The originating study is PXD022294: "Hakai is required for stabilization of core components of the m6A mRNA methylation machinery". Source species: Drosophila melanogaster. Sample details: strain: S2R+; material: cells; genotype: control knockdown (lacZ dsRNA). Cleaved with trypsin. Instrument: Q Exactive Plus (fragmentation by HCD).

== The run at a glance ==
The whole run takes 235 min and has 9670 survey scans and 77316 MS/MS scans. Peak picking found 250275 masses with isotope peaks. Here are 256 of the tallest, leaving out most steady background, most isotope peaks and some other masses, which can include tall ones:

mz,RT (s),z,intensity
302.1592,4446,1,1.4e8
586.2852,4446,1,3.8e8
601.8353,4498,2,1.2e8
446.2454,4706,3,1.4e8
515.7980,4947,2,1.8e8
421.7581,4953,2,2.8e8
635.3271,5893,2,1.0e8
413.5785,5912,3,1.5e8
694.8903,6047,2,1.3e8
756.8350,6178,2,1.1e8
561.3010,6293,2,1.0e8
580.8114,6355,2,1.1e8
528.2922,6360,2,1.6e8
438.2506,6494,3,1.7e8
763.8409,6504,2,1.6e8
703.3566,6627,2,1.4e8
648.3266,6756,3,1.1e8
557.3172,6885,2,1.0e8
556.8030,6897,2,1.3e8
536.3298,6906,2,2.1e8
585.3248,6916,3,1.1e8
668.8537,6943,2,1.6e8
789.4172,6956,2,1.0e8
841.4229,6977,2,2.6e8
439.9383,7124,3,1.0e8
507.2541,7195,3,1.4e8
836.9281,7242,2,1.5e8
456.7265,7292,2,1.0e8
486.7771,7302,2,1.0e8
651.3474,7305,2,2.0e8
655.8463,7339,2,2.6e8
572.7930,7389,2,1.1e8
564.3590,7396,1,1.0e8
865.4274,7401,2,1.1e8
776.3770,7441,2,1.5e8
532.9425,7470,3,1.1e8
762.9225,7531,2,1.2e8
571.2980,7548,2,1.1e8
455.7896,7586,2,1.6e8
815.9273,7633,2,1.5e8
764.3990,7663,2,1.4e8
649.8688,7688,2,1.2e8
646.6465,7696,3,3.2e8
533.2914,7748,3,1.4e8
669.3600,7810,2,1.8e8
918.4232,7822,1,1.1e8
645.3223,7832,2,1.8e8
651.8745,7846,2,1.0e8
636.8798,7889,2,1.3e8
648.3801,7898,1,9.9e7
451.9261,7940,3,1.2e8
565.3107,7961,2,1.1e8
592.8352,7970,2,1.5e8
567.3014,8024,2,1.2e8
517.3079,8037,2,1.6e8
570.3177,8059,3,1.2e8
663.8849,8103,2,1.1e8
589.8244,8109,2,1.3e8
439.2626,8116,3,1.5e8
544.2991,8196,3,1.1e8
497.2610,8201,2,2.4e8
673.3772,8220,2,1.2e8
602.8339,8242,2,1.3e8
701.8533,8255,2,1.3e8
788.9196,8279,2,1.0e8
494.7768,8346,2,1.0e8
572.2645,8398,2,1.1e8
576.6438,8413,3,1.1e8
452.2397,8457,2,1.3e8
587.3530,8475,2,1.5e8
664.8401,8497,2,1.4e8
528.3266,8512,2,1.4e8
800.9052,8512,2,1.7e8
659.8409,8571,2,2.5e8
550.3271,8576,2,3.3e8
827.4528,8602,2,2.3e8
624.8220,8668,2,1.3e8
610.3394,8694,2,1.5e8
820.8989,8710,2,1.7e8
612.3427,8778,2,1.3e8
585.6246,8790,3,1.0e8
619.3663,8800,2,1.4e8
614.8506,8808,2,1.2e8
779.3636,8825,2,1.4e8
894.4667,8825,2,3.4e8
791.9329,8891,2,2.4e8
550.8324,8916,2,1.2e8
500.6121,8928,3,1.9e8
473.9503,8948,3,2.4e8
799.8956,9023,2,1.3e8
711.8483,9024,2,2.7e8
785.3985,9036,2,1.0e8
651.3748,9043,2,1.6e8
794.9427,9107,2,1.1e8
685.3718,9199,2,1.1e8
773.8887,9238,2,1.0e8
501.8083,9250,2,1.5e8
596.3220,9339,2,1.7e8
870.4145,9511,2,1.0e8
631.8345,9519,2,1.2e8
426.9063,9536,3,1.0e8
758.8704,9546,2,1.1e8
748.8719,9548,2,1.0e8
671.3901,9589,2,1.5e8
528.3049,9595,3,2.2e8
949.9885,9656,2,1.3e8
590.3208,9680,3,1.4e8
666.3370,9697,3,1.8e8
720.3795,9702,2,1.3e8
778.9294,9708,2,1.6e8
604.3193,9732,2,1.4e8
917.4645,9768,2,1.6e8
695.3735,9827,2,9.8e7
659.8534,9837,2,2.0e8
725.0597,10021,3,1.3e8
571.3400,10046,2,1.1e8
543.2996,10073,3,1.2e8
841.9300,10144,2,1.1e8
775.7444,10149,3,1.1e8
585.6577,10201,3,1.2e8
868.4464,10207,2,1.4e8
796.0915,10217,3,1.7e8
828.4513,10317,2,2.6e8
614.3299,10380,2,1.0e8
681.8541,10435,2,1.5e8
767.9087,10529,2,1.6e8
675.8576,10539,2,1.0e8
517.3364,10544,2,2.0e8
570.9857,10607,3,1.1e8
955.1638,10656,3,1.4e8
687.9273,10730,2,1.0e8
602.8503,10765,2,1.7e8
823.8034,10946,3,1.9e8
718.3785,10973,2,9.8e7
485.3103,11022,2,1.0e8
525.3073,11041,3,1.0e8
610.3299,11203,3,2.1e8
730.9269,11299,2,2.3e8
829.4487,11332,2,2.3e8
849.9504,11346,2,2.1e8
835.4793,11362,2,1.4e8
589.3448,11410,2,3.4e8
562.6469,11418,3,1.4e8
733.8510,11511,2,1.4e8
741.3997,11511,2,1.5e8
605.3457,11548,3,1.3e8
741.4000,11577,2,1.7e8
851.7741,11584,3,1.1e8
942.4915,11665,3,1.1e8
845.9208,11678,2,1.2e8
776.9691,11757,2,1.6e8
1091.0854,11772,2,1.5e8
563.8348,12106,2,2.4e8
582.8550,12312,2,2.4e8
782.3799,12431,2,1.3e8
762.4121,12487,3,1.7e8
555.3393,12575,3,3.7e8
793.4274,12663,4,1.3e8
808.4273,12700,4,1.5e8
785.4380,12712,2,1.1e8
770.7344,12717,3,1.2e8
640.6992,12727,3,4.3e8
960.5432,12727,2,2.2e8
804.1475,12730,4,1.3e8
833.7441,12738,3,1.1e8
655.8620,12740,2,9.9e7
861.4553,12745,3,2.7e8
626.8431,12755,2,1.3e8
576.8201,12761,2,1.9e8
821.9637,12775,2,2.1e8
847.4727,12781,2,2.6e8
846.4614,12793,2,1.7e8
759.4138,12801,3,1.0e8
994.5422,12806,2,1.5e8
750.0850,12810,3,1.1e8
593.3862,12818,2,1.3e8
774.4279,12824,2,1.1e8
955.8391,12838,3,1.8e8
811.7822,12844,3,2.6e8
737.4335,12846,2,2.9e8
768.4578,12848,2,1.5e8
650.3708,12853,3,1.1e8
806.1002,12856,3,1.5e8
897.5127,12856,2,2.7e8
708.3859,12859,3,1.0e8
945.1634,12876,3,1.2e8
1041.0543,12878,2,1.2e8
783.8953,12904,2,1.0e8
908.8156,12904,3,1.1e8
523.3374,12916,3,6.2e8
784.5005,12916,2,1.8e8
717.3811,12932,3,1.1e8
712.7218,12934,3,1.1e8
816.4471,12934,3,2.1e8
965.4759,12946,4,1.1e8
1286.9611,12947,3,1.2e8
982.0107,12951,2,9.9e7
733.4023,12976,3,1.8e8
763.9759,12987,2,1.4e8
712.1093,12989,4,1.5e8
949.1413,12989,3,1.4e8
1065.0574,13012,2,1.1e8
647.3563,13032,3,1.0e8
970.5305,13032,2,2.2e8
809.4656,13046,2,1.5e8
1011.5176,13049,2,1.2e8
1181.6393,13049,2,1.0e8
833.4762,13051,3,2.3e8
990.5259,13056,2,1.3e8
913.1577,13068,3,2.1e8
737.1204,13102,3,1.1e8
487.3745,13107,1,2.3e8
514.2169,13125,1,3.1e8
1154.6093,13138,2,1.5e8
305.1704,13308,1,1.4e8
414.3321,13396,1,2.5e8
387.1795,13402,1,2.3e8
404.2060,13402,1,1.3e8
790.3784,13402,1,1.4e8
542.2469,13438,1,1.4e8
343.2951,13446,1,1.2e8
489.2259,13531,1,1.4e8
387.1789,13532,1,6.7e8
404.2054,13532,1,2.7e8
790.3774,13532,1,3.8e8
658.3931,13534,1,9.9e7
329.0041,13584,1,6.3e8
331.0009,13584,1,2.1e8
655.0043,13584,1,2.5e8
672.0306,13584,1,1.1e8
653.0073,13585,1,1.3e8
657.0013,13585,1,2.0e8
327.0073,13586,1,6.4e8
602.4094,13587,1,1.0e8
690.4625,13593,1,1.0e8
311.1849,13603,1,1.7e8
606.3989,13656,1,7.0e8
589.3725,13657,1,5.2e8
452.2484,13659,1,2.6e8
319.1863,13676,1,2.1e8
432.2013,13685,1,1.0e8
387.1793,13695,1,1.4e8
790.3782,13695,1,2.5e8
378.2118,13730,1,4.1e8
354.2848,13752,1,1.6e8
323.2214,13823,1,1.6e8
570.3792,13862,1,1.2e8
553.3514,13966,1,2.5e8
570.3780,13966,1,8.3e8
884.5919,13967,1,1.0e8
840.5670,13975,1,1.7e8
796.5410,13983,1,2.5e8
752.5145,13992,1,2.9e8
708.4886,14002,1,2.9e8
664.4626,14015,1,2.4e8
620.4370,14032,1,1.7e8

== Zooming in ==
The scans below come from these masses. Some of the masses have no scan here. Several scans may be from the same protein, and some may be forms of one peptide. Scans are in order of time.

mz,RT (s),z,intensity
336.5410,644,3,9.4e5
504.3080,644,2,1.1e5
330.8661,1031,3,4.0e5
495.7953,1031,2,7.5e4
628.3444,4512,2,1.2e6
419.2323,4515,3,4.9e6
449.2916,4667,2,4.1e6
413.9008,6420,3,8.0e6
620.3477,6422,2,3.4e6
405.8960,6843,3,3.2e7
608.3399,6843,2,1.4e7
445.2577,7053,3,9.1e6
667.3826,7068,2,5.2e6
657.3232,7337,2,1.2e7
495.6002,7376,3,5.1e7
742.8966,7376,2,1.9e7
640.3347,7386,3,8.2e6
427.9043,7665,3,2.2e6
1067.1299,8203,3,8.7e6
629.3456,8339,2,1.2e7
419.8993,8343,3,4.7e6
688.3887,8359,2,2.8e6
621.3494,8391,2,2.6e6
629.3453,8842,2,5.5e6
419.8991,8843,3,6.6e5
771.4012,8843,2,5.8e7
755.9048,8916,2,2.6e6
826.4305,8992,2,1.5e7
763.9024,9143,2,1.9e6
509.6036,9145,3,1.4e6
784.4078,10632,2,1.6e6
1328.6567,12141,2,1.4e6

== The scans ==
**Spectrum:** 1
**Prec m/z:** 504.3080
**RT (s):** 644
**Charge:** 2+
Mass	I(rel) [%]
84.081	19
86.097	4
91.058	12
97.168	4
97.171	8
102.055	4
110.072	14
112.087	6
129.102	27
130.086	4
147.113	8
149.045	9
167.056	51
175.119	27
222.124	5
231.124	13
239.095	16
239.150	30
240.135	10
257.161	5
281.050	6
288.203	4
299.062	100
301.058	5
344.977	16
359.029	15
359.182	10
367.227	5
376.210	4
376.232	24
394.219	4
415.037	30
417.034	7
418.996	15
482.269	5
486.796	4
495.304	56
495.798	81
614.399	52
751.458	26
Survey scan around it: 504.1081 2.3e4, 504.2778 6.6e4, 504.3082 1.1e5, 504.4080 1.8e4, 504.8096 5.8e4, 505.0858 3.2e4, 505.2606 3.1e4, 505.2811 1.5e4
Proposed sequence: QKHPTLKR
Chance of being right: 85%
Assigned peaks: {"p-NH3 2+": 495.798, "p-H2O 2+": 495.304, "y5": 614.399, "b2-H2O": 239.150, "y1": 175.119, "y6": 751.458, "y6 2+": 376.232, "K-NH3 immonium": 84.081, "H immonium": 110.072, "b2-NH3": 240.135, "R-NH3 immonium": 112.087, "y6-H2O 2+": 367.227, "b2": 257.161, "b3-H2O": 376.210, "L/I immonium": 86.097, "b3": 394.219}

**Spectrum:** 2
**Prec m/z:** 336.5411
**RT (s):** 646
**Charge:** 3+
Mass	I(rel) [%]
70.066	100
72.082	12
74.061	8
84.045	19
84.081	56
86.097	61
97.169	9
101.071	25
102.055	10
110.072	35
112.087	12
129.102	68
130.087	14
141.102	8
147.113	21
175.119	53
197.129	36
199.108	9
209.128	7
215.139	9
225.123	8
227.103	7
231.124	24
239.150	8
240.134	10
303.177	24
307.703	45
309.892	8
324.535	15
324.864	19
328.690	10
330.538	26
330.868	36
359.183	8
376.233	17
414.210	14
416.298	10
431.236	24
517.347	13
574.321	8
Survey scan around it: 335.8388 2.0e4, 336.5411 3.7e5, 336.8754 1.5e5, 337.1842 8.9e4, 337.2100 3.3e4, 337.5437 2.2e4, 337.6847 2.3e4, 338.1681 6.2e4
Proposed sequence: QKHPTLKR
Chance of being right: 99%
Assigned peaks: {"P immonium": 70.066, "L/I immonium": 86.097, "K-NH3 immonium": 84.081, "y1": 175.119, "y5 2+": 307.703, "int(TL-H2O)": 197.129, "p-NH3 3+": 330.868, "H immonium": 110.072, "p-H2O 3+": 330.538, "a1": 101.071, "Q-NH3 immonium": 84.045, "y6 2+": 376.233, "y4": 517.347, "R-NH3 immonium": 112.087, "y3": 416.298, "b2-NH3": 240.134, "int(PT)": 199.108, "int(TL)": 215.139, "b2-H2O": 239.150, "T immonium": 74.061}

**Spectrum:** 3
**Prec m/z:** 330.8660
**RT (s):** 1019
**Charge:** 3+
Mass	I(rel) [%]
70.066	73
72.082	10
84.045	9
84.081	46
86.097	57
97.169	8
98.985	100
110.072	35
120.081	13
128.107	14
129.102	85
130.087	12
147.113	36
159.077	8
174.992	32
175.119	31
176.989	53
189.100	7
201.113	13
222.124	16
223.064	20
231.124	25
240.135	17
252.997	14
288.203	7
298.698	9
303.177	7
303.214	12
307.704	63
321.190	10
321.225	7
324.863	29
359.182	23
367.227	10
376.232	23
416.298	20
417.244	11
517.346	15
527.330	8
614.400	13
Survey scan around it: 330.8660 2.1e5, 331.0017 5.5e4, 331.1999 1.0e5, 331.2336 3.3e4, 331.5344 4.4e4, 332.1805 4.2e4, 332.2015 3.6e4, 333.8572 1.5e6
Relative to scan 1, this peptide measures about 17.03 Da lighter. The peaks in common include that scan's y1, y5 and y6 2+. Shifted by that mass: that scan's b2 to 240.135.
Proposed sequence: [-17.0265]-QKHPTLKR
Chance of being right: 99%
Assigned peaks: {"P immonium": 70.066, "y5 2+": 307.704, "L/I immonium": 86.097, "K-NH3 immonium": 84.081, "H immonium": 110.072, "y1": 175.119, "p-H2O 3+": 324.863, "b3-H2O": 359.182, "y6 2+": 376.232, "y3": 416.298, "b2": 240.135, "b2-H2O": 222.124, "y4": 517.346, "y5": 614.400, "y2": 303.214, "y6-H2O 2+": 367.227, "a1": 84.045, "y5-H2O 2+": 298.698, "b3 2+": 189.100}

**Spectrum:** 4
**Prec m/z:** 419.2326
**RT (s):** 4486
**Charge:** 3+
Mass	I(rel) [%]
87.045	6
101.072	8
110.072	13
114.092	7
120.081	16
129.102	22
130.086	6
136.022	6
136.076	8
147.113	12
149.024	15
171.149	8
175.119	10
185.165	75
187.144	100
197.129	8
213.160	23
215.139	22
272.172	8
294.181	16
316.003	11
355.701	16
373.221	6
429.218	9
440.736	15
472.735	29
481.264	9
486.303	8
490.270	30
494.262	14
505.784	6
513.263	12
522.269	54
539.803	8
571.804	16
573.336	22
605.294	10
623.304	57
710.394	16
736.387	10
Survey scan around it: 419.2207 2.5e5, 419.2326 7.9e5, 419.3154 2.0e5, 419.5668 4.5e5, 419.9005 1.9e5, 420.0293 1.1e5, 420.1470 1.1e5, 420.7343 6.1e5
Proposed sequence: LVVSM[+15.9949]HSLTPR
Chance of being right: 99%
Assigned peaks: {"int(LT-CO)": 187.144, "a2": 185.165, "y9 2+": 522.269, "y9-CH4SO 2+": 490.270, "y8 2+": 472.735, "b2": 213.160, "int(LT)": 215.139, "y5": 573.336, "y6 2+": 355.701, "y6": 710.394, "y10 2+": 571.804, "y8-CH4SO 2+": 440.736, "H immonium": 110.072, "y9-H2O 2+": 513.263, "y1": 175.119, "y7 2+": 429.218, "y4": 486.303, "y2": 272.172, "int(LT-H2O)": 197.129, "y10-CH4SO 2+": 539.803, "y3": 373.221}

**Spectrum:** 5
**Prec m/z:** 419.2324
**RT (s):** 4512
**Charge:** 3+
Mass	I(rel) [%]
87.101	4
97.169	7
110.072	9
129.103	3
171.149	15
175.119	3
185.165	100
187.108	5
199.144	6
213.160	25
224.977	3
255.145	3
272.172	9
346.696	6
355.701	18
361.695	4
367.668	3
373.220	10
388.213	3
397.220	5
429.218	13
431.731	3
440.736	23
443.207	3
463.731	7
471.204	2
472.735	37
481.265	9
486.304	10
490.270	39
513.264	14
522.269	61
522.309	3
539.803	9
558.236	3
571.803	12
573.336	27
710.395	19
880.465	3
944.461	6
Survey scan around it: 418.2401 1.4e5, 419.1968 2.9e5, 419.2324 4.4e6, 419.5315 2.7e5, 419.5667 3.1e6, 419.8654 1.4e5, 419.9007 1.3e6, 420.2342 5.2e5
The same precursor as scan 4 and at about the same time. Recurring here: that scan's y4, y5, y6, y6 2+, y7 2+, y8 2+, y9 2+ and y10 2+.
Proposed sequence: LVVSM[+15.9949]HSLTPR
Chance of being right: 99%
Assigned peaks: {"a2": 185.165, "y9 2+": 522.269, "y9-CH4SO 2+": 490.270, "y8 2+": 472.735, "y5": 573.336, "b2": 213.160, "y8-CH4SO 2+": 440.736, "y6": 710.395, "y6 2+": 355.701, "int(VV-CO)": 171.149, "y9-H2O 2+": 513.264, "y7 2+": 429.218, "y10 2+": 571.803, "y3": 373.220, "y4": 486.304, "y2": 272.172, "y10-CH4SO 2+": 539.803, "H immonium": 110.072, "y8-H2O 2+": 463.731, "y6-H2O 2+": 346.696, "int(VV)": 199.144, "y8": 944.461, "y7-CH4SO 2+": 397.220, "int(VS)": 187.108, "y1": 175.119, "y2-NH3": 255.145, "y8-CH4SO": 880.465, "int(VSM[+15.9949]H)": 471.204}

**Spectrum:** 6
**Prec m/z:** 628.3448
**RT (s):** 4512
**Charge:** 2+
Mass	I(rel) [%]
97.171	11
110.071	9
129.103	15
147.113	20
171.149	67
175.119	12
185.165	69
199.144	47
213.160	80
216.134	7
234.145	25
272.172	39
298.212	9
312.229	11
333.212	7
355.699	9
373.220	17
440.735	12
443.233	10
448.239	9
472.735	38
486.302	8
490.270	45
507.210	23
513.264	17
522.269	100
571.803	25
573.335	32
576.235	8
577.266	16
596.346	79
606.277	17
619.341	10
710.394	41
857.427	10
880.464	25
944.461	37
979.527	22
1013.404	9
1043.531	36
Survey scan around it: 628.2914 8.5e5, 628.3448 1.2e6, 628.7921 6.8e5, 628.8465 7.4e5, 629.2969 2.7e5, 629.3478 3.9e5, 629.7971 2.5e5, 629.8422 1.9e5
The same neutral mass as scan 5, at another charge and at about the same time. Shared peaks include scan 5's y4, y5, y6, y6 2+, y8, y8 2+, y9 2+ and y10 2+.
Proposed sequence: LVVSM[+15.9949]HSLTPR
Chance of being right: 99%
Assigned peaks: {"y9 2+": 522.269, "b2": 213.160, "p-CH4SO 2+": 596.346, "a2": 185.165, "int(VV-CO)": 171.149, "int(VV)": 199.144, "y9-CH4SO 2+": 490.270, "y6": 710.394, "y2": 272.172, "y8 2+": 472.735, "y8": 944.461, "y9": 1043.531, "y5": 573.335, "y8-CH4SO": 880.464, "y10 2+": 571.803, "y9-CH4SO": 979.527, "y9-H2O 2+": 513.264, "y3": 373.220, "y1": 175.119, "y8-CH4SO 2+": 440.735, "b3": 312.229, "p-H2O 2+": 619.341, "y7": 857.427, "H immonium": 110.071, "y6 2+": 355.699, "y4": 486.302}

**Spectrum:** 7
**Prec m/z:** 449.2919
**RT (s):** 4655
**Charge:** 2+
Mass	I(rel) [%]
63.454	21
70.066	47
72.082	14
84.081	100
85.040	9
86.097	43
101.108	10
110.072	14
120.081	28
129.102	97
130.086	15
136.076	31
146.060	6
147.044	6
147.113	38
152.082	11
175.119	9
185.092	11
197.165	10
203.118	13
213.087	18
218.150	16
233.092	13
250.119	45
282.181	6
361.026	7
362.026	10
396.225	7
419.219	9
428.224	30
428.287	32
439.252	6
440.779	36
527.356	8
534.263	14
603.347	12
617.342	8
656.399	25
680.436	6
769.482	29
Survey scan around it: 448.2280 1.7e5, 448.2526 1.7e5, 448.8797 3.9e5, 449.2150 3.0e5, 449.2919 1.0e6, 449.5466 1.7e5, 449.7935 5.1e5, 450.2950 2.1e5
Proposed sequence: KLEVPLAK
Chance of being right: 99%
Assigned peaks: {"K-NH3 immonium": 84.081, "y1-H2O": 129.102, "P immonium": 70.066, "L/I immonium": 86.097, "y1": 147.113, "p-NH3 2+": 440.779, "y4": 428.287, "y7": 769.482, "y6": 656.399, "y2": 218.150, "y1-NH3": 130.086, "V immonium": 72.082, "a1": 101.108, "y5": 527.356, "int(PLA)": 282.181, "b6": 680.436, "int(LEVP)": 439.252}

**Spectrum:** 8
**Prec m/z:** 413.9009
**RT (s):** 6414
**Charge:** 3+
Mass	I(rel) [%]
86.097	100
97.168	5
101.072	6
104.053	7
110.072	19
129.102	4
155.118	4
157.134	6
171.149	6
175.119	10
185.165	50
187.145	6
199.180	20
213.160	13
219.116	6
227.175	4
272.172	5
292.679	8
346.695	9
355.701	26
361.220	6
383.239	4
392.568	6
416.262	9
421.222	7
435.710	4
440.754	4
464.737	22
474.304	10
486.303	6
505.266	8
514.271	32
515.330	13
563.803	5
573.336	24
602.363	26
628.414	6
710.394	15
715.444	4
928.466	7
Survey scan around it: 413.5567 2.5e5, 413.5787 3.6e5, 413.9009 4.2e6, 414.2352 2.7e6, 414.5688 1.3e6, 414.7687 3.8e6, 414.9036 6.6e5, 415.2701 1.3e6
Compared with scan 6, the neutral mass is about 15.99 Da lighter. Recurring here: that scan's b2, y1, y2, y4, y5, y6 and y6 2+. Shifted by that mass, divided by the ion's charge: that scan's y8 to 928.466, y8 2+ to 464.737, y9 2+ to 514.271, y10 2+ to 563.803.
Proposed sequence: LVVSMHSLTPR
Chance of being right: 99%
Assigned peaks: {"L/I immonium": 86.097, "a2": 185.165, "y9 2+": 514.271, "y6 2+": 355.701, "y5": 573.336, "y8 2+": 464.737, "H immonium": 110.072, "y6": 710.394, "b2": 213.160, "y1": 175.119, "y6-H2O 2+": 346.695, "y9-H2O 2+": 505.266, "M immonium": 104.053, "y7 2+": 421.222, "y8": 928.466, "y4": 486.303, "y2": 272.172, "y10 2+": 563.803}

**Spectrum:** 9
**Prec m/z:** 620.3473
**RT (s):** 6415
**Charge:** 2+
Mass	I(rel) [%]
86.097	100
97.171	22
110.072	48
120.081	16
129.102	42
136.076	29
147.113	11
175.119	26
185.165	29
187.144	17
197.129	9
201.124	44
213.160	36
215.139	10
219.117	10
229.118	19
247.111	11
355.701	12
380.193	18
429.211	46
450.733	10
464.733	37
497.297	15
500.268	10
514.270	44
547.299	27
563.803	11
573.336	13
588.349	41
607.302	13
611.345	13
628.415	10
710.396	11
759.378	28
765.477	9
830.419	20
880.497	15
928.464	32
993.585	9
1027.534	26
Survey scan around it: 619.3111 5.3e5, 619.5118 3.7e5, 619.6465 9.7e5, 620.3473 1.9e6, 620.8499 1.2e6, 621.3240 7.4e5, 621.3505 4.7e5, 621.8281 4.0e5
The same neutral mass as scan 8, in a different charge state and at about the same time. The peaks in common include scan 8's y1, y5, y6, y6 2+, y8, y8 2+, y9 2+ and y10 2+.
Proposed sequence: LVVSMHSLTPR
Chance of being right: 99%
Assigned peaks: {"L/I immonium": 86.097, "H immonium": 110.072, "int(SL)": 201.124, "y9 2+": 514.270, "y8 2+": 464.733, "b2": 213.160, "y8": 928.464, "a2": 185.165, "y1": 175.119, "y9": 1027.534, "int(LT-CO)": 187.144, "y5": 573.336, "p-H2O 2+": 611.345, "y6 2+": 355.701, "y6": 710.396, "y10 2+": 563.803, "int(LT)": 215.139, "int(LT-H2O)": 197.129}

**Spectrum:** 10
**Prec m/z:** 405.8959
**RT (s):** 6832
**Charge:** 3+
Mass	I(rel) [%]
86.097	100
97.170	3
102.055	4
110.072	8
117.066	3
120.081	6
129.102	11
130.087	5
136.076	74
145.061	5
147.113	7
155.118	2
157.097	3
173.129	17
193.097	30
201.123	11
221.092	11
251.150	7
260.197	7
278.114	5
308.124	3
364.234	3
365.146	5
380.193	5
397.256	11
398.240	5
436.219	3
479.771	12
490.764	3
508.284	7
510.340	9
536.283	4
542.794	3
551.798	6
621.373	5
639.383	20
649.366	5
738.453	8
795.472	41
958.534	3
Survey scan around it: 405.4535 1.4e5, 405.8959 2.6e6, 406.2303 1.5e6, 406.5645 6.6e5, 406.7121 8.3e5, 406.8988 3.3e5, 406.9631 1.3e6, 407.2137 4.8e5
Proposed sequence: LSGYGVELHLK
Chance of being right: 99%
Assigned peaks: {"L/I immonium": 86.097, "Y immonium": 136.076, "y7": 795.472, "int(GY-CO)": 193.097, "y5": 639.383, "a2": 173.129, "y8 2+": 479.771, "int(GY)": 221.092, "y1-H2O": 129.102, "b2": 201.123, "y3": 397.256, "y4": 510.340, "H immonium": 110.072, "y6": 738.453, "int(LH)": 251.150, "y1": 147.113, "y2": 260.197, "y9 2+": 508.284, "y10 2+": 551.798, "int(GYG)": 278.114, "y7 2+": 398.240, "int(ELH)": 380.193, "y1-NH3": 130.087, "int(SGYG)": 365.146, "y5-H2O": 621.373, "int(SG)": 145.061, "E immonium": 102.055, "y8": 958.534, "y10-H2O 2+": 542.794, "int(LHL)": 364.234, "int(SGY)": 308.124, "int(GV)": 157.097, "int(SG-CO)": 117.066}

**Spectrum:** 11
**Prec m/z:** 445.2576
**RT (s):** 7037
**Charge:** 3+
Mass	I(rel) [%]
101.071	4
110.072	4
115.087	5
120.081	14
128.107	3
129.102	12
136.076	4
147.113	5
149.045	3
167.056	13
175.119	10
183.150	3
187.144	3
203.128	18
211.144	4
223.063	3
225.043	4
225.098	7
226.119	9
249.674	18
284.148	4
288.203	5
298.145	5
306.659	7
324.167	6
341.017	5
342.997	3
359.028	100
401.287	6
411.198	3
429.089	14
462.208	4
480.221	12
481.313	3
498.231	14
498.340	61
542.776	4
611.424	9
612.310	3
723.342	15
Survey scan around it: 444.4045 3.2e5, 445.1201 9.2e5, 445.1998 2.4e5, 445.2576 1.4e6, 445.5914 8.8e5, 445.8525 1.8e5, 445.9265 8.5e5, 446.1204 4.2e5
Proposed sequence: SHVSSPQLPLLR
Chance of being right: 99%
Assigned peaks: {"y4": 498.340, "y4 2+": 249.674, "b7": 723.342, "b5": 498.231, "b5-H2O": 480.221, "y1": 175.119, "int(PQ)": 226.119, "y5": 611.424, "b2": 225.098, "b3": 324.167, "y3": 401.287, "b6 2+": 298.145, "y2": 288.203, "Q immonium": 101.071, "H immonium": 110.072, "int(LP)": 211.144, "y4-NH3": 481.313, "int(LP-CO)": 183.150, "b4": 411.198}

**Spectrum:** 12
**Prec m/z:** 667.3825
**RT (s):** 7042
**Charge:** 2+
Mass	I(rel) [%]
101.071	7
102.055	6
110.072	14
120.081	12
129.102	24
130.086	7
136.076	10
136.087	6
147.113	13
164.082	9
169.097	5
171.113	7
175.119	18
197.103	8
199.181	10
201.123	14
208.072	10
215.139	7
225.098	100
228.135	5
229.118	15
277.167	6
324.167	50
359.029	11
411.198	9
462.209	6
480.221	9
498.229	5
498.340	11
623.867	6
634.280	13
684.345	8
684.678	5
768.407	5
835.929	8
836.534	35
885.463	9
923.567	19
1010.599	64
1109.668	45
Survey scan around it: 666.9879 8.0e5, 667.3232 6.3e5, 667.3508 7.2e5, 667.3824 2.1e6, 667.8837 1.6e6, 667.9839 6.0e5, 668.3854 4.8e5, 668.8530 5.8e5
The same neutral mass as scan 11, in a different charge state and at about the same time. The peaks in common include scan 11's b2, b3, b4, b5, y1 and y4.
Proposed sequence: SHVSSPQLPLLR
Chance of being right: 99%
Assigned peaks: {"b2": 225.098, "y9": 1010.599, "b3": 324.167, "y10": 1109.668, "y7": 836.534, "y8": 923.567, "y1": 175.119, "H immonium": 110.072, "y4": 498.340, "b5-H2O": 480.221, "b4": 411.198, "a2": 197.103, "Q immonium": 101.071, "y11 2+": 623.867, "b5": 498.229}

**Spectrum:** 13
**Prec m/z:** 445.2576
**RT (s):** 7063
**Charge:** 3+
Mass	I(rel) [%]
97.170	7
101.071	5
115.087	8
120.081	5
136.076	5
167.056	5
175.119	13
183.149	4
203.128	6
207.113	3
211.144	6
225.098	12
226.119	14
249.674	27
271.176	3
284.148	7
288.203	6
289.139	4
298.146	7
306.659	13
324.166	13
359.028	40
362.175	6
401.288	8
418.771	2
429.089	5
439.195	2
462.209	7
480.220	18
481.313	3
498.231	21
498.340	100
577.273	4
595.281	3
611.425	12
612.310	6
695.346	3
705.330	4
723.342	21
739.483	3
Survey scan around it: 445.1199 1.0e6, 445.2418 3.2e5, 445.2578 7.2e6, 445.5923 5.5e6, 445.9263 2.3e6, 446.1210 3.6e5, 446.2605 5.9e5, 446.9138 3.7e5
The same precursor as scan 11 and at about the same time. The peaks in common include scan 11's b6 2+, b7, y1, y2, y3, y4, y4 2+ and y5.
Proposed sequence: SHVSSPQLPLLR
Chance of being right: 99%
Assigned peaks: {"y4": 498.340, "y4 2+": 249.674, "b5": 498.231, "b7": 723.342, "b5-H2O": 480.220, "int(PQ)": 226.119, "y1": 175.119, "b3": 324.166, "b2": 225.098, "y5": 611.425, "y3": 401.288, "b6 2+": 298.146, "b7 2+": 362.175, "int(LP)": 211.144, "y2": 288.203, "Q immonium": 101.071, "int(LP-CO)": 183.149, "b6-H2O": 577.273, "b7-H2O": 705.330, "b6-H2O 2+": 289.139, "y4-NH3": 481.313, "y2-NH3": 271.176, "y6": 739.483, "a7": 695.346, "b6": 595.281, "y7 2+": 418.771}

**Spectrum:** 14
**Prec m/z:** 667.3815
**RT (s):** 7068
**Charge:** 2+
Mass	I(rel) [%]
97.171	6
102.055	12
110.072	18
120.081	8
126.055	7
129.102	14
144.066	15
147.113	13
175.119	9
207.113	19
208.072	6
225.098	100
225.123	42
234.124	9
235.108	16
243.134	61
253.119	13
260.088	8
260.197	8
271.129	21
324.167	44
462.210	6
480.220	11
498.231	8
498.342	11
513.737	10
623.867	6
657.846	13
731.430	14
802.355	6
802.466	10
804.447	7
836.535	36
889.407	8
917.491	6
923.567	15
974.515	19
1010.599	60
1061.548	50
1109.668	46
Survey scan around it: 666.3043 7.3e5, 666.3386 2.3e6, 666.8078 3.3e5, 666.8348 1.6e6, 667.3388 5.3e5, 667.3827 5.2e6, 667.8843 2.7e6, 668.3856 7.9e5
Same precursor as scan 12 and at about the same time. The peaks in common include scan 12's b5, y1, y4, y7, y8, y9, y10 and y11 2+.
Proposed sequence: SHVSSPQLPLLR
Chance of being right: 99%
Assigned peaks: {"b2": 225.098, "y9": 1010.599, "y10": 1109.668, "b3": 324.167, "y7": 836.535, "H immonium": 110.072, "y8": 923.567, "y4": 498.342, "b5-H2O": 480.220, "y1": 175.119, "b5": 498.231, "y11 2+": 623.867}

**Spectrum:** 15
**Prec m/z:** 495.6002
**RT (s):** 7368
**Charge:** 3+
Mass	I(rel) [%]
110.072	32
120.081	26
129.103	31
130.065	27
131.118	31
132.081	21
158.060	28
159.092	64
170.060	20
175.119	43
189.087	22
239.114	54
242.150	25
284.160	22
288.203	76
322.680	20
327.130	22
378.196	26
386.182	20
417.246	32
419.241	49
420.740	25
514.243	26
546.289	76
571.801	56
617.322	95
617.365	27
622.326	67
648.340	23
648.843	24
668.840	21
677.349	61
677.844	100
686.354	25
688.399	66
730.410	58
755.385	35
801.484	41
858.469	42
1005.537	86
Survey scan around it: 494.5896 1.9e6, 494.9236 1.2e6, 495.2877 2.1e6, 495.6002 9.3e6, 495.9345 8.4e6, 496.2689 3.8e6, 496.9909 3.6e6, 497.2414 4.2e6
Proposed sequence: IQTHFQLAEELR
Chance of being right: 99%
Assigned peaks: {"y11-NH3 2+": 677.844, "y5": 617.322, "y8": 1005.537, "y2": 288.203, "y4": 546.289, "y10 2+": 622.326, "y11-H2O 2+": 677.349, "y6": 730.410, "y9 2+": 571.801, "int(TH)": 239.114, "y1": 175.119, "y7": 858.469, "b6": 755.385, "H immonium": 110.072, "y3": 417.246, "b6 2+": 378.196, "F immonium": 120.081, "int(QTHF)": 514.243, "y11 2+": 686.354, "b2": 242.150, "int(THF)": 386.182}

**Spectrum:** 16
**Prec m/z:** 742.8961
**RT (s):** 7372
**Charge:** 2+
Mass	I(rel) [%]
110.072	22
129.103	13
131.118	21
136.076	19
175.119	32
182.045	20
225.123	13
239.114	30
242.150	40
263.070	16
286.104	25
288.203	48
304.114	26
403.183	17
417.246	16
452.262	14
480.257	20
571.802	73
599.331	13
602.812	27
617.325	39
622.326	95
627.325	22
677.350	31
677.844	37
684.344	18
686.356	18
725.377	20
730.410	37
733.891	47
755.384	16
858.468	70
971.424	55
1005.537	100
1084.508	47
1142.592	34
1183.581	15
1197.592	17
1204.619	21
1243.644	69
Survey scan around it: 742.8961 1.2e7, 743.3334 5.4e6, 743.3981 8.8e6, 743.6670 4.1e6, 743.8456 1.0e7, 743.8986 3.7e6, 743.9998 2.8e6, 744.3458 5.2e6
The same neutral mass as scan 15, in a different charge state and at about the same time. The peaks in common include that scan's y3, y5, y6, y7, y8, y9 2+, y10 2+ and y11 2+.
Proposed sequence: IQTHFQLAEELR
Chance of being right: 99%
Assigned peaks: {"y8": 1005.537, "y10 2+": 622.326, "y9 2+": 571.802, "y7": 858.468, "y10": 1243.644, "y2": 288.203, "p-H2O 2+": 733.891, "b2": 242.150, "y5": 617.325, "y11-NH3 2+": 677.844, "y6": 730.410, "y9": 1142.592, "y1": 175.119, "y11-H2O 2+": 677.350, "int(TH)": 239.114, "H immonium": 110.072, "b5": 627.325, "b4": 480.257, "y11 2+": 686.356, "b10": 1197.592, "b6": 755.384, "y3": 417.246, "a4": 452.262, "b2-NH3": 225.123, "a5": 599.331}
Probable co-eluting peptide: SSEVLC[+125.0477]PVDEAGR/2 at m/z 743.85, with b3 304.114, b4 403.183, y8 971.424, y9 1084.508, y10 1183.581

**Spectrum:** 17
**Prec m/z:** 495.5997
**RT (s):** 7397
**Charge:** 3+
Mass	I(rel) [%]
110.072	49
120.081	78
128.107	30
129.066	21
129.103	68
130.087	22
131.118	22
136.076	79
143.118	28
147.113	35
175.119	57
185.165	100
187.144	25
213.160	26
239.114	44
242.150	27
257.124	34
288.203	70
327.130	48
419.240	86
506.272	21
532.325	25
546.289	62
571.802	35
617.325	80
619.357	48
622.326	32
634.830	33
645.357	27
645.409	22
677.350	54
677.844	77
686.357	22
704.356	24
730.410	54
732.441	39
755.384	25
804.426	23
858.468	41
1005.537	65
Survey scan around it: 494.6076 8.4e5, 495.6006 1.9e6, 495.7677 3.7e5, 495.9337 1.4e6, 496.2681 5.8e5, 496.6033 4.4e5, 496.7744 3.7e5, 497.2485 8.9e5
The same neutral mass as scan 16, in a different charge state and at about the same time. Shared peaks include that scan's y2, y5, y6, y7, y8, y9 2+, y10 2+ and y11 2+.
Proposed sequence: IQTHFQLAEELR
Chance of being right: 99%
Assigned peaks: {"y5": 617.325, "F immonium": 120.081, "y11-NH3 2+": 677.844, "y2": 288.203, "y8": 1005.537, "y4": 546.289, "y1": 175.119, "y6": 730.410, "y11-H2O 2+": 677.350, "H immonium": 110.072, "int(TH)": 239.114, "y7": 858.468, "y9 2+": 571.802, "y10 2+": 622.326, "b2": 242.150, "b6": 755.384, "y11 2+": 686.357}

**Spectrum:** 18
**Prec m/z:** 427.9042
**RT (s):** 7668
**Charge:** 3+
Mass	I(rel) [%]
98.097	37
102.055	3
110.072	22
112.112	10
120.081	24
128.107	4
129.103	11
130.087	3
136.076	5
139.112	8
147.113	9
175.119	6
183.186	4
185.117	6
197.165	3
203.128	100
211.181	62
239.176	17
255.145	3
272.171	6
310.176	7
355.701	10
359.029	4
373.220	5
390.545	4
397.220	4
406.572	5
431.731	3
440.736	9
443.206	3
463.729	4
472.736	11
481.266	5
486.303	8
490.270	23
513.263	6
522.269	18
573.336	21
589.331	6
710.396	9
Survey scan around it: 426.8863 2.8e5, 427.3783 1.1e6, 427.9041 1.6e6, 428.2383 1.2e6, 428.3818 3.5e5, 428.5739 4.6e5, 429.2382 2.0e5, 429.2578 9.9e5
Compared with scan 4, this peptide measures about 26.01 Da heavier. Shared peaks include that scan's y2, y3, y4, y5, y6, y6 2+, y8 2+ and y9 2+. Shifted by that mass: that scan's b2 to 239.176.
Proposed sequence: [+26.0157]-LVVSM[+15.9949]HSLTPR
Chance of being right: 80%
Assigned peaks: {"a2": 211.181, "y9-CH4SO 2+": 490.270, "H immonium": 110.072, "y5": 573.336, "y9 2+": 522.269, "b2": 239.176, "y8 2+": 472.736, "y6 2+": 355.701, "a1": 112.112, "y8-CH4SO 2+": 440.736, "y6": 710.396, "y4": 486.303, "y9-H2O 2+": 513.263, "y1": 175.119, "y2": 272.171, "y3": 373.220, "p-CH4SO 3+": 406.572, "y8-H2O 2+": 463.729, "y2-NH3": 255.145}

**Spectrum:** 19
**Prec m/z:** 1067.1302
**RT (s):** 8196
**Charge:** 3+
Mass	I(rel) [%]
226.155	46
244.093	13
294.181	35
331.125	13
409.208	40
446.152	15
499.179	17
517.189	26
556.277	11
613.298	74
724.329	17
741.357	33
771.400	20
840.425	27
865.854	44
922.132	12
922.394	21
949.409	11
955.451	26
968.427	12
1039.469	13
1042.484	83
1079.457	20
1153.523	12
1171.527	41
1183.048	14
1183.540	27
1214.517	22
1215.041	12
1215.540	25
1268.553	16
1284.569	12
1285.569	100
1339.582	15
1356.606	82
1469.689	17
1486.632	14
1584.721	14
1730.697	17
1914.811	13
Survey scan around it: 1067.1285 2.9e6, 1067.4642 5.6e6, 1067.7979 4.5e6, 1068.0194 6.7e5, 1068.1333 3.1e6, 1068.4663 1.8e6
Proposed sequence: SQDDAPKPEAGSTSDEDLANESDVQGFDFK
Chance of being right: 99%
Assigned peaks: {"y11": 1285.569, "y9": 1042.484, "y12": 1356.606, "y5": 613.298, "int(PK)": 226.155, "b17 2+": 865.854, "y10": 1171.527, "y3": 409.208, "y2": 294.181, "y6": 741.357, "y7": 840.425, "y8": 955.451, "b5": 517.189, "b18 2+": 922.394, "b21 2+": 1079.457, "b5-H2O": 499.179, "b7-H2O": 724.329, "y13": 1469.689, "b17": 1730.697, "y11-NH3": 1268.553, "y12-NH3": 1339.582, "b4": 446.152, "b15": 1486.632, "y14": 1584.721, "b19": 1914.811, "b3": 331.125, "b10": 1039.469, "int(QD)": 244.093, "b9": 968.427, "b13": 1284.569, "y10-H2O": 1153.523, "y4": 556.277, "b19-NH3 2+": 949.409}

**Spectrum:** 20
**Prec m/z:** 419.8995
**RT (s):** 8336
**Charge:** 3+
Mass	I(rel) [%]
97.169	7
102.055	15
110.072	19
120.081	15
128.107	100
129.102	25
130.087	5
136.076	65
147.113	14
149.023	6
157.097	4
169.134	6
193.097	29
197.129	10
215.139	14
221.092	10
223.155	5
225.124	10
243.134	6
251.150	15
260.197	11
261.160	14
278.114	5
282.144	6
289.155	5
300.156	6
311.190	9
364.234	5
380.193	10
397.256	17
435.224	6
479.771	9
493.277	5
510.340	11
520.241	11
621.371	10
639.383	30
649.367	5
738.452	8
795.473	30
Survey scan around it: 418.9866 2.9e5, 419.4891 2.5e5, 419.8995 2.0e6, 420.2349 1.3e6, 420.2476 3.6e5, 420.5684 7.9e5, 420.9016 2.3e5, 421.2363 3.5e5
Compared with scan 10, this peptide measures about 42.01 Da heavier. Recurring here: that scan's y1, y2, y3, y4, y5, y6, y7 and y8 2+. Moved by the same mass: that scan's b2 to 243.134.
Proposed sequence: [+42.0106]-LSGYGVELHLK
Chance of being right: 90%
Assigned peaks: {"a1": 128.107, "Y immonium": 136.076, "y5": 639.383, "y7": 795.473, "int(GY-CO)": 193.097, "y1-H2O": 129.102, "H immonium": 110.072, "y3": 397.256, "int(LH)": 251.150, "E immonium": 102.055, "a2": 215.139, "y1": 147.113, "b5": 520.241, "y4": 510.340, "y2": 260.197, "y5-H2O": 621.371, "int(ELH)": 380.193, "b2-H2O": 225.124, "int(GY)": 221.092, "y8 2+": 479.771, "y5-H2O 2+": 311.190, "y6": 738.452, "b3": 300.156, "b2": 243.134, "b3-H2O": 282.144, "int(ELHL)": 493.277, "y1-NH3": 130.087, "int(LH-CO)": 223.155, "int(LHL)": 364.234, "int(GYG)": 278.114, "int(GV)": 157.097}

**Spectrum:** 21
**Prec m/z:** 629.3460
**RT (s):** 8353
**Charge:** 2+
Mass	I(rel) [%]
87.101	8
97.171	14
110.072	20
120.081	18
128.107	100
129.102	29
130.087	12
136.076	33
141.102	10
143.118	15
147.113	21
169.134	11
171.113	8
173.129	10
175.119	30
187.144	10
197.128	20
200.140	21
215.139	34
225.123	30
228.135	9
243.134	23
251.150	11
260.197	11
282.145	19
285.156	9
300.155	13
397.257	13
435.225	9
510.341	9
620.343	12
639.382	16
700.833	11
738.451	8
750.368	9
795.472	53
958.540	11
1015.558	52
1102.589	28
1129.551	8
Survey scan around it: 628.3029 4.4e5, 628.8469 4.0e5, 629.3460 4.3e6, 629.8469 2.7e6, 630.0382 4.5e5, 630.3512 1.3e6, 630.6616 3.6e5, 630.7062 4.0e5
Same neutral mass as scan 20, at another charge and at about the same time. Recurring here: that scan's b3, y1, y2, y3, y4, y5, y6 and y7.
Proposed sequence: [+42.0106]-LSGYGVELHLK
Chance of being right: 85%
Assigned peaks: {"a1": 128.107, "y7": 795.472, "y9": 1015.558, "a2": 215.139, "Y immonium": 136.076, "b2-H2O": 225.123, "y1-H2O": 129.102, "y10": 1102.589, "b2": 243.134, "y1": 147.113, "H immonium": 110.072, "b3-H2O": 282.145, "y5": 639.382, "y3": 397.257, "b3": 300.155, "y1-NH3": 130.087, "p-H2O 2+": 620.343, "y8": 958.540, "y2": 260.197, "int(LH)": 251.150, "y4": 510.341, "y6": 738.451}

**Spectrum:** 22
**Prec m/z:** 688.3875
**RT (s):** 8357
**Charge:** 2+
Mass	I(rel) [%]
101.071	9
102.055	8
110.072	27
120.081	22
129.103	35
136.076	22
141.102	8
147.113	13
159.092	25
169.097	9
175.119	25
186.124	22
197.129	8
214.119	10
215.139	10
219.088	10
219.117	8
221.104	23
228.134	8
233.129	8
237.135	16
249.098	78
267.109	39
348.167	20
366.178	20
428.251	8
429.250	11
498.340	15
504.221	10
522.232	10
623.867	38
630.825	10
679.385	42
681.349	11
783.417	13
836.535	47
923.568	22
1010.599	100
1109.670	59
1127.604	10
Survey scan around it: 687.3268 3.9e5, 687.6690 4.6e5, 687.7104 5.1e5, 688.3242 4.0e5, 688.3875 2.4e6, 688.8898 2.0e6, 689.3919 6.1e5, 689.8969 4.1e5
Relative to scan 11, the neutral mass is about 42.01 Da heavier. The peaks in common include that scan's y1 and y4. Moved by the same mass: scan 11's b2 to 267.109, b3 to 366.178.
Proposed sequence: [+42.0106]-SHVSSPQLPLLR
Chance of being right: 80%
Assigned peaks: {"y9": 1010.599, "b2-H2O": 249.098, "y10": 1109.670, "y7": 836.535, "p-H2O 2+": 679.385, "b2": 267.109, "y11 2+": 623.867, "H immonium": 110.072, "y1": 175.119, "y8": 923.568, "b3-H2O": 348.167, "b3": 366.178, "int(HV)": 237.135, "y4": 498.340, "b5-H2O": 522.232, "Q immonium": 101.071, "a1": 102.055}

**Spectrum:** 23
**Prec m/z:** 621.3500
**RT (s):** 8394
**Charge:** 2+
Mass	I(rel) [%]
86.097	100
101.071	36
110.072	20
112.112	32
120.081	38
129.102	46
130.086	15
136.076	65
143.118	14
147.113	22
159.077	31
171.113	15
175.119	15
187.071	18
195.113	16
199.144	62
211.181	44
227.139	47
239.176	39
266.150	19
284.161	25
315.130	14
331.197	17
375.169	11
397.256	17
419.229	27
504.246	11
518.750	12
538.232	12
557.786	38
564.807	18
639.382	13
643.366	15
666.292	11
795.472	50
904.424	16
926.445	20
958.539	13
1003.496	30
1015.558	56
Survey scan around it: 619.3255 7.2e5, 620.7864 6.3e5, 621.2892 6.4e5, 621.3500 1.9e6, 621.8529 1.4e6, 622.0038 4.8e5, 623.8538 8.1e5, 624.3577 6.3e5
Proposed sequence: [+26.0157]-LSGYGVELHLK
Chance of being right: 30%
Assigned peaks: {"L/I immonium": 86.097, "Y immonium": 136.076, "a2": 199.144, "y9": 1015.558, "y7": 795.472, "b2": 227.139, "y1-H2O": 129.102, "a1": 112.112, "b3": 284.161, "y1": 147.113, "H immonium": 110.072, "b3-H2O": 266.150, "y3": 397.256, "y1-NH3": 130.086, "y5": 639.382, "y8": 958.539, "b5": 504.246}

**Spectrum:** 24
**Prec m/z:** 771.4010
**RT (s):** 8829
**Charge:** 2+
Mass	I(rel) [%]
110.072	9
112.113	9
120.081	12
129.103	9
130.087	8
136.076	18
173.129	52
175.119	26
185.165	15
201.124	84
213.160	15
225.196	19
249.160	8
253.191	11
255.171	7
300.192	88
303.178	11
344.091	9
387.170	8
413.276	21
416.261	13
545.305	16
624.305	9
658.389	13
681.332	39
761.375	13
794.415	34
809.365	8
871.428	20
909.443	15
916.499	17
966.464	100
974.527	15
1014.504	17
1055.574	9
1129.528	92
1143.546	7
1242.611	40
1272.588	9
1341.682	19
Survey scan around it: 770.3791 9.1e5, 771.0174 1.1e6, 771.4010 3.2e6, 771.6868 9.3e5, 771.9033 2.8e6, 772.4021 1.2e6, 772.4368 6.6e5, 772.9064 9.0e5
Proposed sequence: TVVLYGDLGSSQFR
Chance of being right: 99%
Assigned peaks: {"y9": 966.464, "y10": 1129.528, "b3": 300.192, "b2": 201.124, "a2": 173.129, "y11": 1242.611, "y6": 681.332, "y7": 794.415, "y1": 175.119, "b4": 413.276, "y12": 1341.682, "Y immonium": 136.076, "int(VL-CO)": 185.165, "int(VL)": 213.160, "y8": 909.443, "F immonium": 120.081, "y5": 624.305}

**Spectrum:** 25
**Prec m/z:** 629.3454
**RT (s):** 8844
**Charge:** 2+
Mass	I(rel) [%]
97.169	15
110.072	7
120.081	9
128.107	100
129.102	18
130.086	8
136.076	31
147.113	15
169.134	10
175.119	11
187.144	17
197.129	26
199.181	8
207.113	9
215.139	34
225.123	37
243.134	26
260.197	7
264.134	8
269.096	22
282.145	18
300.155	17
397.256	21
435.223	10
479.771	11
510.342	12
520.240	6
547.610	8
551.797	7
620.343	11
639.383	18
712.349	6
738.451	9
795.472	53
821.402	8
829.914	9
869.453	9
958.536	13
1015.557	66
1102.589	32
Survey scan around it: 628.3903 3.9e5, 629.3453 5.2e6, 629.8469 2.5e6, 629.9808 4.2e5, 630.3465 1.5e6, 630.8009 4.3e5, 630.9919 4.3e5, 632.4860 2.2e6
The same neutral mass as scan 20, at another charge, but 8 min later. The peaks in common include that scan's y1, y2, y3, y4, y5, y6, y7 and y8 2+.
Proposed sequence: [+42.0106]-LSGYGVELHLK
Chance of being right: 90%
Assigned peaks: {"a1": 128.107, "y9": 1015.557, "y7": 795.472, "b2-H2O": 225.123, "a2": 215.139, "y10": 1102.589, "Y immonium": 136.076, "b2": 243.134, "y3": 397.256, "y5": 639.383, "y1-H2O": 129.102, "b3-H2O": 282.145, "b3": 300.155, "y1": 147.113, "y8": 958.536, "y4": 510.342, "p-H2O 2+": 620.343, "y8 2+": 479.771, "y6": 738.451, "y1-NH3": 130.086, "y2": 260.197, "y10 2+": 551.797, "H immonium": 110.072, "b5": 520.240}

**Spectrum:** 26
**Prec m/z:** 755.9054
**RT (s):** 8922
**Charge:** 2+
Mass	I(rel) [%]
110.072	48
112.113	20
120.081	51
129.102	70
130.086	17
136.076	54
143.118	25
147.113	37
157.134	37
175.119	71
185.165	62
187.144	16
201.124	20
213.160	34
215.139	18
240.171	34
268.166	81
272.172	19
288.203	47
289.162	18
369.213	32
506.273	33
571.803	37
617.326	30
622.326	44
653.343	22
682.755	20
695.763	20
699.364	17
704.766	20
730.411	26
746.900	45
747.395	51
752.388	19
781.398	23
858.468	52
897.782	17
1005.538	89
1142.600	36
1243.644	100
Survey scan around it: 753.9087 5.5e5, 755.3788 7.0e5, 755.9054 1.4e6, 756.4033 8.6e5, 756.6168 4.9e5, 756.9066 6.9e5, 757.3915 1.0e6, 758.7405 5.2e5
Relative to scan 15, the neutral mass is about 26.02 Da heavier. Shared peaks include scan 15's y1, y2, y5, y6, y7, y8, y9 2+ and y10 2+. Moved by the same mass: that scan's b2 to 268.166, b6 to 781.398.
Proposed sequence: [+26.0157]-IQTHFQLAEELR
Chance of being right: 55%
Assigned peaks: {"y10": 1243.644, "y8": 1005.538, "b2": 268.166, "y1": 175.119, "y7": 858.468, "F immonium": 120.081, "p-NH3 2+": 747.395, "H immonium": 110.072, "y2": 288.203, "p-H2O 2+": 746.900, "y10 2+": 622.326, "y9 2+": 571.803, "y9": 1142.600, "a2": 240.171, "b4": 506.273, "b3": 369.213, "y5": 617.326, "y6": 730.411, "b6": 781.398, "b5": 653.343, "a1": 112.113}

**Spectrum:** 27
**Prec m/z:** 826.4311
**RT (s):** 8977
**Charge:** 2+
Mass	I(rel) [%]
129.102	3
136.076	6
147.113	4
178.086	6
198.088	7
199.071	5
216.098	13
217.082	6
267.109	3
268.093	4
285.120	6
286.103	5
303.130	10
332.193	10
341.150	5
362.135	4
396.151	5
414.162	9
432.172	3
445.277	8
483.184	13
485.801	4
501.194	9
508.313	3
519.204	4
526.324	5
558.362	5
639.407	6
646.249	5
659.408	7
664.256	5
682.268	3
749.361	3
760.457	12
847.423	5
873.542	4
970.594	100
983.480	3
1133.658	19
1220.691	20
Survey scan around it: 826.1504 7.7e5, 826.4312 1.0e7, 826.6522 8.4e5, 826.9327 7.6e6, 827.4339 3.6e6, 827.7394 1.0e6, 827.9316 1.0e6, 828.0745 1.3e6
Proposed sequence: ESSQSYPITTLINAK
Chance of being right: 99%
Assigned peaks: {"y9": 970.594, "y11": 1220.691, "y10": 1133.658, "int(SQ)": 216.098, "y7": 760.457, "int(SSQ)": 303.130, "y3": 332.193, "b4-H2O": 414.162, "b5-H2O": 501.194, "y4": 445.277, "y6": 659.408, "int(SQ-H2O)": 198.088, "int(SSQ-H2O)": 285.120, "int(PITTLI)": 639.407, "Y immonium": 136.076, "b2": 217.082, "b3-H2O": 286.103, "b2-H2O": 199.071, "int(PITTL)": 526.324, "y5": 558.362, "b6-H2O": 664.256, "b5": 519.204, "y8": 873.542, "y1": 147.113, "y9 2+": 485.801, "y1-H2O": 129.102, "b4": 432.172, "b6": 682.268}

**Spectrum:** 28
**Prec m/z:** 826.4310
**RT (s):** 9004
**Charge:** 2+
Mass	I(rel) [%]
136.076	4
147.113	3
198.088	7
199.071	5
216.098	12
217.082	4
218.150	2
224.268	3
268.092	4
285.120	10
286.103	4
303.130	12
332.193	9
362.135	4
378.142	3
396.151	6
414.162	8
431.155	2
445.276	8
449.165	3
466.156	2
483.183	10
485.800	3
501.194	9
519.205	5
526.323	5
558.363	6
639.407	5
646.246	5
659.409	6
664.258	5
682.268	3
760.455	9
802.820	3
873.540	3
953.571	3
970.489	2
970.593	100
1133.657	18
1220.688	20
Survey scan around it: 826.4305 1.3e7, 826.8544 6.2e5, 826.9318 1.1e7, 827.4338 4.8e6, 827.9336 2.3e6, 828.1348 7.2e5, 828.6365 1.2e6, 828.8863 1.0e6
Same precursor as scan 27 and at about the same time. The peaks in common include scan 27's y5, y6, y7, y8, y9, y9 2+, y10 and y11.
Proposed sequence: ESSQSYPITTLINAK
Chance of being right: 99%
Assigned peaks: {"y9": 970.593, "y11": 1220.688, "y10": 1133.657, "int(SQ)": 216.098, "int(SSQ)": 303.130, "int(SSQ-H2O)": 285.120, "b5-H2O": 501.194, "y7": 760.455, "y3": 332.193, "y4": 445.276, "b4-H2O": 414.162, "int(SQ-H2O)": 198.088, "y6": 659.409, "y5": 558.363, "int(PITTL)": 526.323, "b2-H2O": 199.071, "int(PITTLI)": 639.407, "b6-H2O": 664.258, "b5": 519.205, "Y immonium": 136.076, "b3-H2O": 286.103, "b2": 217.082, "y1": 147.113, "y9-NH3": 953.571, "b6": 682.268, "y8": 873.540, "y9 2+": 485.800, "y2": 218.150}

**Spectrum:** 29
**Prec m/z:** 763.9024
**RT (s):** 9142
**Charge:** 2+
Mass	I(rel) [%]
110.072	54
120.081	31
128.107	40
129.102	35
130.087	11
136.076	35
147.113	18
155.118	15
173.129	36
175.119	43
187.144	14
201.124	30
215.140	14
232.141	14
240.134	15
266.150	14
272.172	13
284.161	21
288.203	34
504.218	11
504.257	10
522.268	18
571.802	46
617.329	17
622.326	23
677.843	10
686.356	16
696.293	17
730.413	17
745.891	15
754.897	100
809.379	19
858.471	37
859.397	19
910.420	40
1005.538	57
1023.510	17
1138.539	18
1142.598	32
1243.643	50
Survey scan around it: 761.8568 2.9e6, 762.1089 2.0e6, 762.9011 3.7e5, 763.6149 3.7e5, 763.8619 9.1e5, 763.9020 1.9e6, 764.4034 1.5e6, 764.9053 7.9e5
Relative to scan 15, the neutral mass is about 42.01 Da heavier. The peaks in common include that scan's y2, y5, y6, y7, y8, y9 2+, y10 2+ and y11 2+. Shifted by that mass: that scan's b2 to 284.161.
Proposed sequence: [+42.0106]-IQTHFQLAEELR
Chance of being right: 80%
Assigned peaks: {"p-H2O 2+": 754.897, "y8": 1005.538, "H immonium": 110.072, "y10": 1243.643, "y9 2+": 571.802, "y1": 175.119, "a1": 128.107, "y7": 858.471, "y2": 288.203, "y9": 1142.598, "F immonium": 120.081, "y10 2+": 622.326, "b2": 284.161, "b4": 522.268, "y6": 730.413, "y5": 617.329, "y11 2+": 686.356, "b2-H2O": 266.150, "b4-H2O": 504.257, "y11-NH3 2+": 677.843}

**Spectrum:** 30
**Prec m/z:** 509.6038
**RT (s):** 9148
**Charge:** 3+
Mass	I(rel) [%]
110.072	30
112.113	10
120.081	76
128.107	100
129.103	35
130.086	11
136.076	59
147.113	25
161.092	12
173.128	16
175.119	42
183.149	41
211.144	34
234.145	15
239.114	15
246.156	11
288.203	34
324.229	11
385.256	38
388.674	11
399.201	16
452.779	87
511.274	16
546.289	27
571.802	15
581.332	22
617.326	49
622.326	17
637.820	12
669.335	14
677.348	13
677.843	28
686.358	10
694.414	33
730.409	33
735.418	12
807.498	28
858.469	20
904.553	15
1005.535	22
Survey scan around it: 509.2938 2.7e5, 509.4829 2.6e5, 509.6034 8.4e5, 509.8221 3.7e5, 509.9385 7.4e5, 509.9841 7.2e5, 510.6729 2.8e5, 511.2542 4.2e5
Compared with scan 15, this peptide measures about 42.01 Da heavier. The peaks in common include that scan's y4, y5, y6, y7, y8, y9 2+, y10 2+ and y11 2+. Moved by the same mass, divided by the ion's charge: scan 15's b6 2+ to 399.201.
Proposed sequence: [+42.0106]-IQTHFQLAEELR
Chance of being right: 85%
Assigned peaks: {"a1": 128.107, "F immonium": 120.081, "y5": 617.326, "y1": 175.119, "y2": 288.203, "y6": 730.409, "H immonium": 110.072, "y11-NH3 2+": 677.843, "y4": 546.289, "y8": 1005.535, "y7": 858.469, "y10 2+": 622.326, "b6 2+": 399.201, "int(TH)": 239.114, "y9 2+": 571.802, "b5": 669.335, "y11-H2O 2+": 677.348, "y11 2+": 686.358}

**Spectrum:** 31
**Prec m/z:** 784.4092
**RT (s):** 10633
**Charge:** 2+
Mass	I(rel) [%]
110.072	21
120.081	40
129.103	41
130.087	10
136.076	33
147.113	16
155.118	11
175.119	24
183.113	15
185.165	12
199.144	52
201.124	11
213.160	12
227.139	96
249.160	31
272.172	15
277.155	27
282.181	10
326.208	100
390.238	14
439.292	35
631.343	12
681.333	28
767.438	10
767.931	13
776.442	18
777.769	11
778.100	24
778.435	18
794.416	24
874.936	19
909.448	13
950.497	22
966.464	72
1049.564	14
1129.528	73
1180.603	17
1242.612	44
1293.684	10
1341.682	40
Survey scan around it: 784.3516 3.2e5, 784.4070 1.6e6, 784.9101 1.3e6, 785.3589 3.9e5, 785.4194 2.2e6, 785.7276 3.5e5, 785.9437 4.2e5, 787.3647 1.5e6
Against scan 24, the neutral mass is about 26.02 Da heavier. Shared peaks include that scan's y1, y6, y7, y8, y9, y10, y11 and y12. Moved by the same mass: scan 24's b2 to 227.139, b3 to 326.208, b4 to 439.292.
Proposed sequence: [+26.0157]-TVVLYGDLGSSQFR
Chance of being right: 80%
Assigned peaks: {"b3": 326.208, "b2": 227.139, "y10": 1129.528, "y9": 966.464, "a2": 199.144, "y11": 1242.612, "F immonium": 120.081, "y12": 1341.682, "b4": 439.292, "Y immonium": 136.076, "int(LY-CO)": 249.160, "y6": 681.333, "int(LY)": 277.155, "y1": 175.119, "y7": 794.416, "y8": 909.448, "int(VL-CO)": 185.165, "int(VL)": 213.160}

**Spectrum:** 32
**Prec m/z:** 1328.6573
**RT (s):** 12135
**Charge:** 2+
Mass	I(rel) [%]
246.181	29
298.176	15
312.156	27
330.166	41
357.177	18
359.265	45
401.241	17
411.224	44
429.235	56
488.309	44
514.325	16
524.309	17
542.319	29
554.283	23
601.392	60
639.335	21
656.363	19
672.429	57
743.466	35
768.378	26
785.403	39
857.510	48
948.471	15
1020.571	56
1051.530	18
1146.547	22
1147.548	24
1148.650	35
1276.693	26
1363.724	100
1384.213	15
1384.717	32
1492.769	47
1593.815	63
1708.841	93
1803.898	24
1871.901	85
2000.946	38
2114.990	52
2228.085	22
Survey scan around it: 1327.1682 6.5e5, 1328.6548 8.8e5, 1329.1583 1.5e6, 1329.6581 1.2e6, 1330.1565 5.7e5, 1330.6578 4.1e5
Proposed sequence: LDTVLNEYDTESQQYNAALELVK
Chance of being right: 99%
Assigned peaks: {"y12": 1363.724, "y15": 1708.841, "y16": 1871.901, "y14": 1593.815, "y5": 601.392, "y6": 672.429, "y9": 1020.571, "b4": 429.235, "y18": 2114.990, "y8": 857.510, "y13": 1492.769, "y3": 359.265, "y4": 488.309, "b4-H2O": 411.224, "b3": 330.166, "b7": 785.403, "y17": 2000.946, "y7": 743.466, "y2": 246.181, "b5": 542.319, "b3-H2O": 312.156, "b7-NH3": 768.378, "y11": 1276.693, "y19": 2228.085, "b6-NH3": 639.335, "b6": 656.363, "int(LNE)": 357.177, "a4": 401.241, "b5-H2O": 524.309, "a5": 514.325, "b8": 948.471}

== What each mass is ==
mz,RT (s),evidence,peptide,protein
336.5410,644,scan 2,QKHPTLKR,Uggt
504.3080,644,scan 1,QKHPTLKR,Uggt
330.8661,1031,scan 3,[-17.0265]-QKHPTLKR,Uggt
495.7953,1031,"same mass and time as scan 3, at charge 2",[-17.0265]-QKHPTLKR,Uggt
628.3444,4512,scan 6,LVVSM[+15.9949]HSLTPR,Uggt
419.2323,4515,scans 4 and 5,LVVSM[+15.9949]HSLTPR,Uggt
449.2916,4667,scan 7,KLEVPLAK,Uggt
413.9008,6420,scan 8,LVVSMHSLTPR,Uggt
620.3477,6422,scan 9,LVVSMHSLTPR,Uggt
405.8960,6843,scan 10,LSGYGVELHLK,Uggt
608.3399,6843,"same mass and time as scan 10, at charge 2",LSGYGVELHLK,Uggt
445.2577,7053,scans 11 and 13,SHVSSPQLPLLR,Uggt
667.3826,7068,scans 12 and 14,SHVSSPQLPLLR,Uggt
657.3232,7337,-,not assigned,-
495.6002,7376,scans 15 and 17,IQTHFQLAEELR,Uggt
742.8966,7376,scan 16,IQTHFQLAEELR,Uggt
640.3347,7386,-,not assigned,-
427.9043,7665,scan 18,[+26.0157]-LVVSM[+15.9949]HSLTPR (uncertain),"Uggt, if the peptide is right"
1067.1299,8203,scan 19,SQDDAPKPEAGSTSDEDLANESDVQGFDFK,Uggt
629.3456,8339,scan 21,[+42.0106]-LSGYGVELHLK,Uggt
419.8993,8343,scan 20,[+42.0106]-LSGYGVELHLK,Uggt
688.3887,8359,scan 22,[+42.0106]-SHVSSPQLPLLR (uncertain),"Uggt, if the peptide is right"
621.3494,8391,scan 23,[+26.0157]-LSGYGVELHLK (only a guess),"Uggt, if the peptide is right"
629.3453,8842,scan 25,[+42.0106]-LSGYGVELHLK,Uggt
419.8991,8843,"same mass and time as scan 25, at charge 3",[+42.0106]-LSGYGVELHLK,Uggt
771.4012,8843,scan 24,TVVLYGDLGSSQFR,Uggt
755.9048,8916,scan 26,[+26.0157]-IQTHFQLAEELR (uncertain),"Uggt, if the peptide is right"
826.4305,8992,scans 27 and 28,ESSQSYPITTLINAK,Uggt
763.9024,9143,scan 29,[+42.0106]-IQTHFQLAEELR (uncertain),"Uggt, if the peptide is right"
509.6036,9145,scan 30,[+42.0106]-IQTHFQLAEELR,Uggt
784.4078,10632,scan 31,[+26.0157]-TVVLYGDLGSSQFR (uncertain),"Uggt, if the peptide is right"
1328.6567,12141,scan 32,LDTVLNEYDTESQQYNAALELVK,Uggt

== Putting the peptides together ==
- Scans 1, 2, 3, 4, 5, 6, 7, 8, 9, 10, 11, 12, 13, 14, 15, 16, 17, 19, 20, 21, 24, 25, 27, 28, 30 and 32: 10 peptides of UDP-glucose:glycoprotein glucosyltransferase (Uggt, Q09332). These scans cover residues 23-37, 69-126, 153-160, 185-198, 231-241, 247-276 and 280-287 of its 1548 residues. Scans 18, 22, 23, 26, 29 and 31 may belong here too.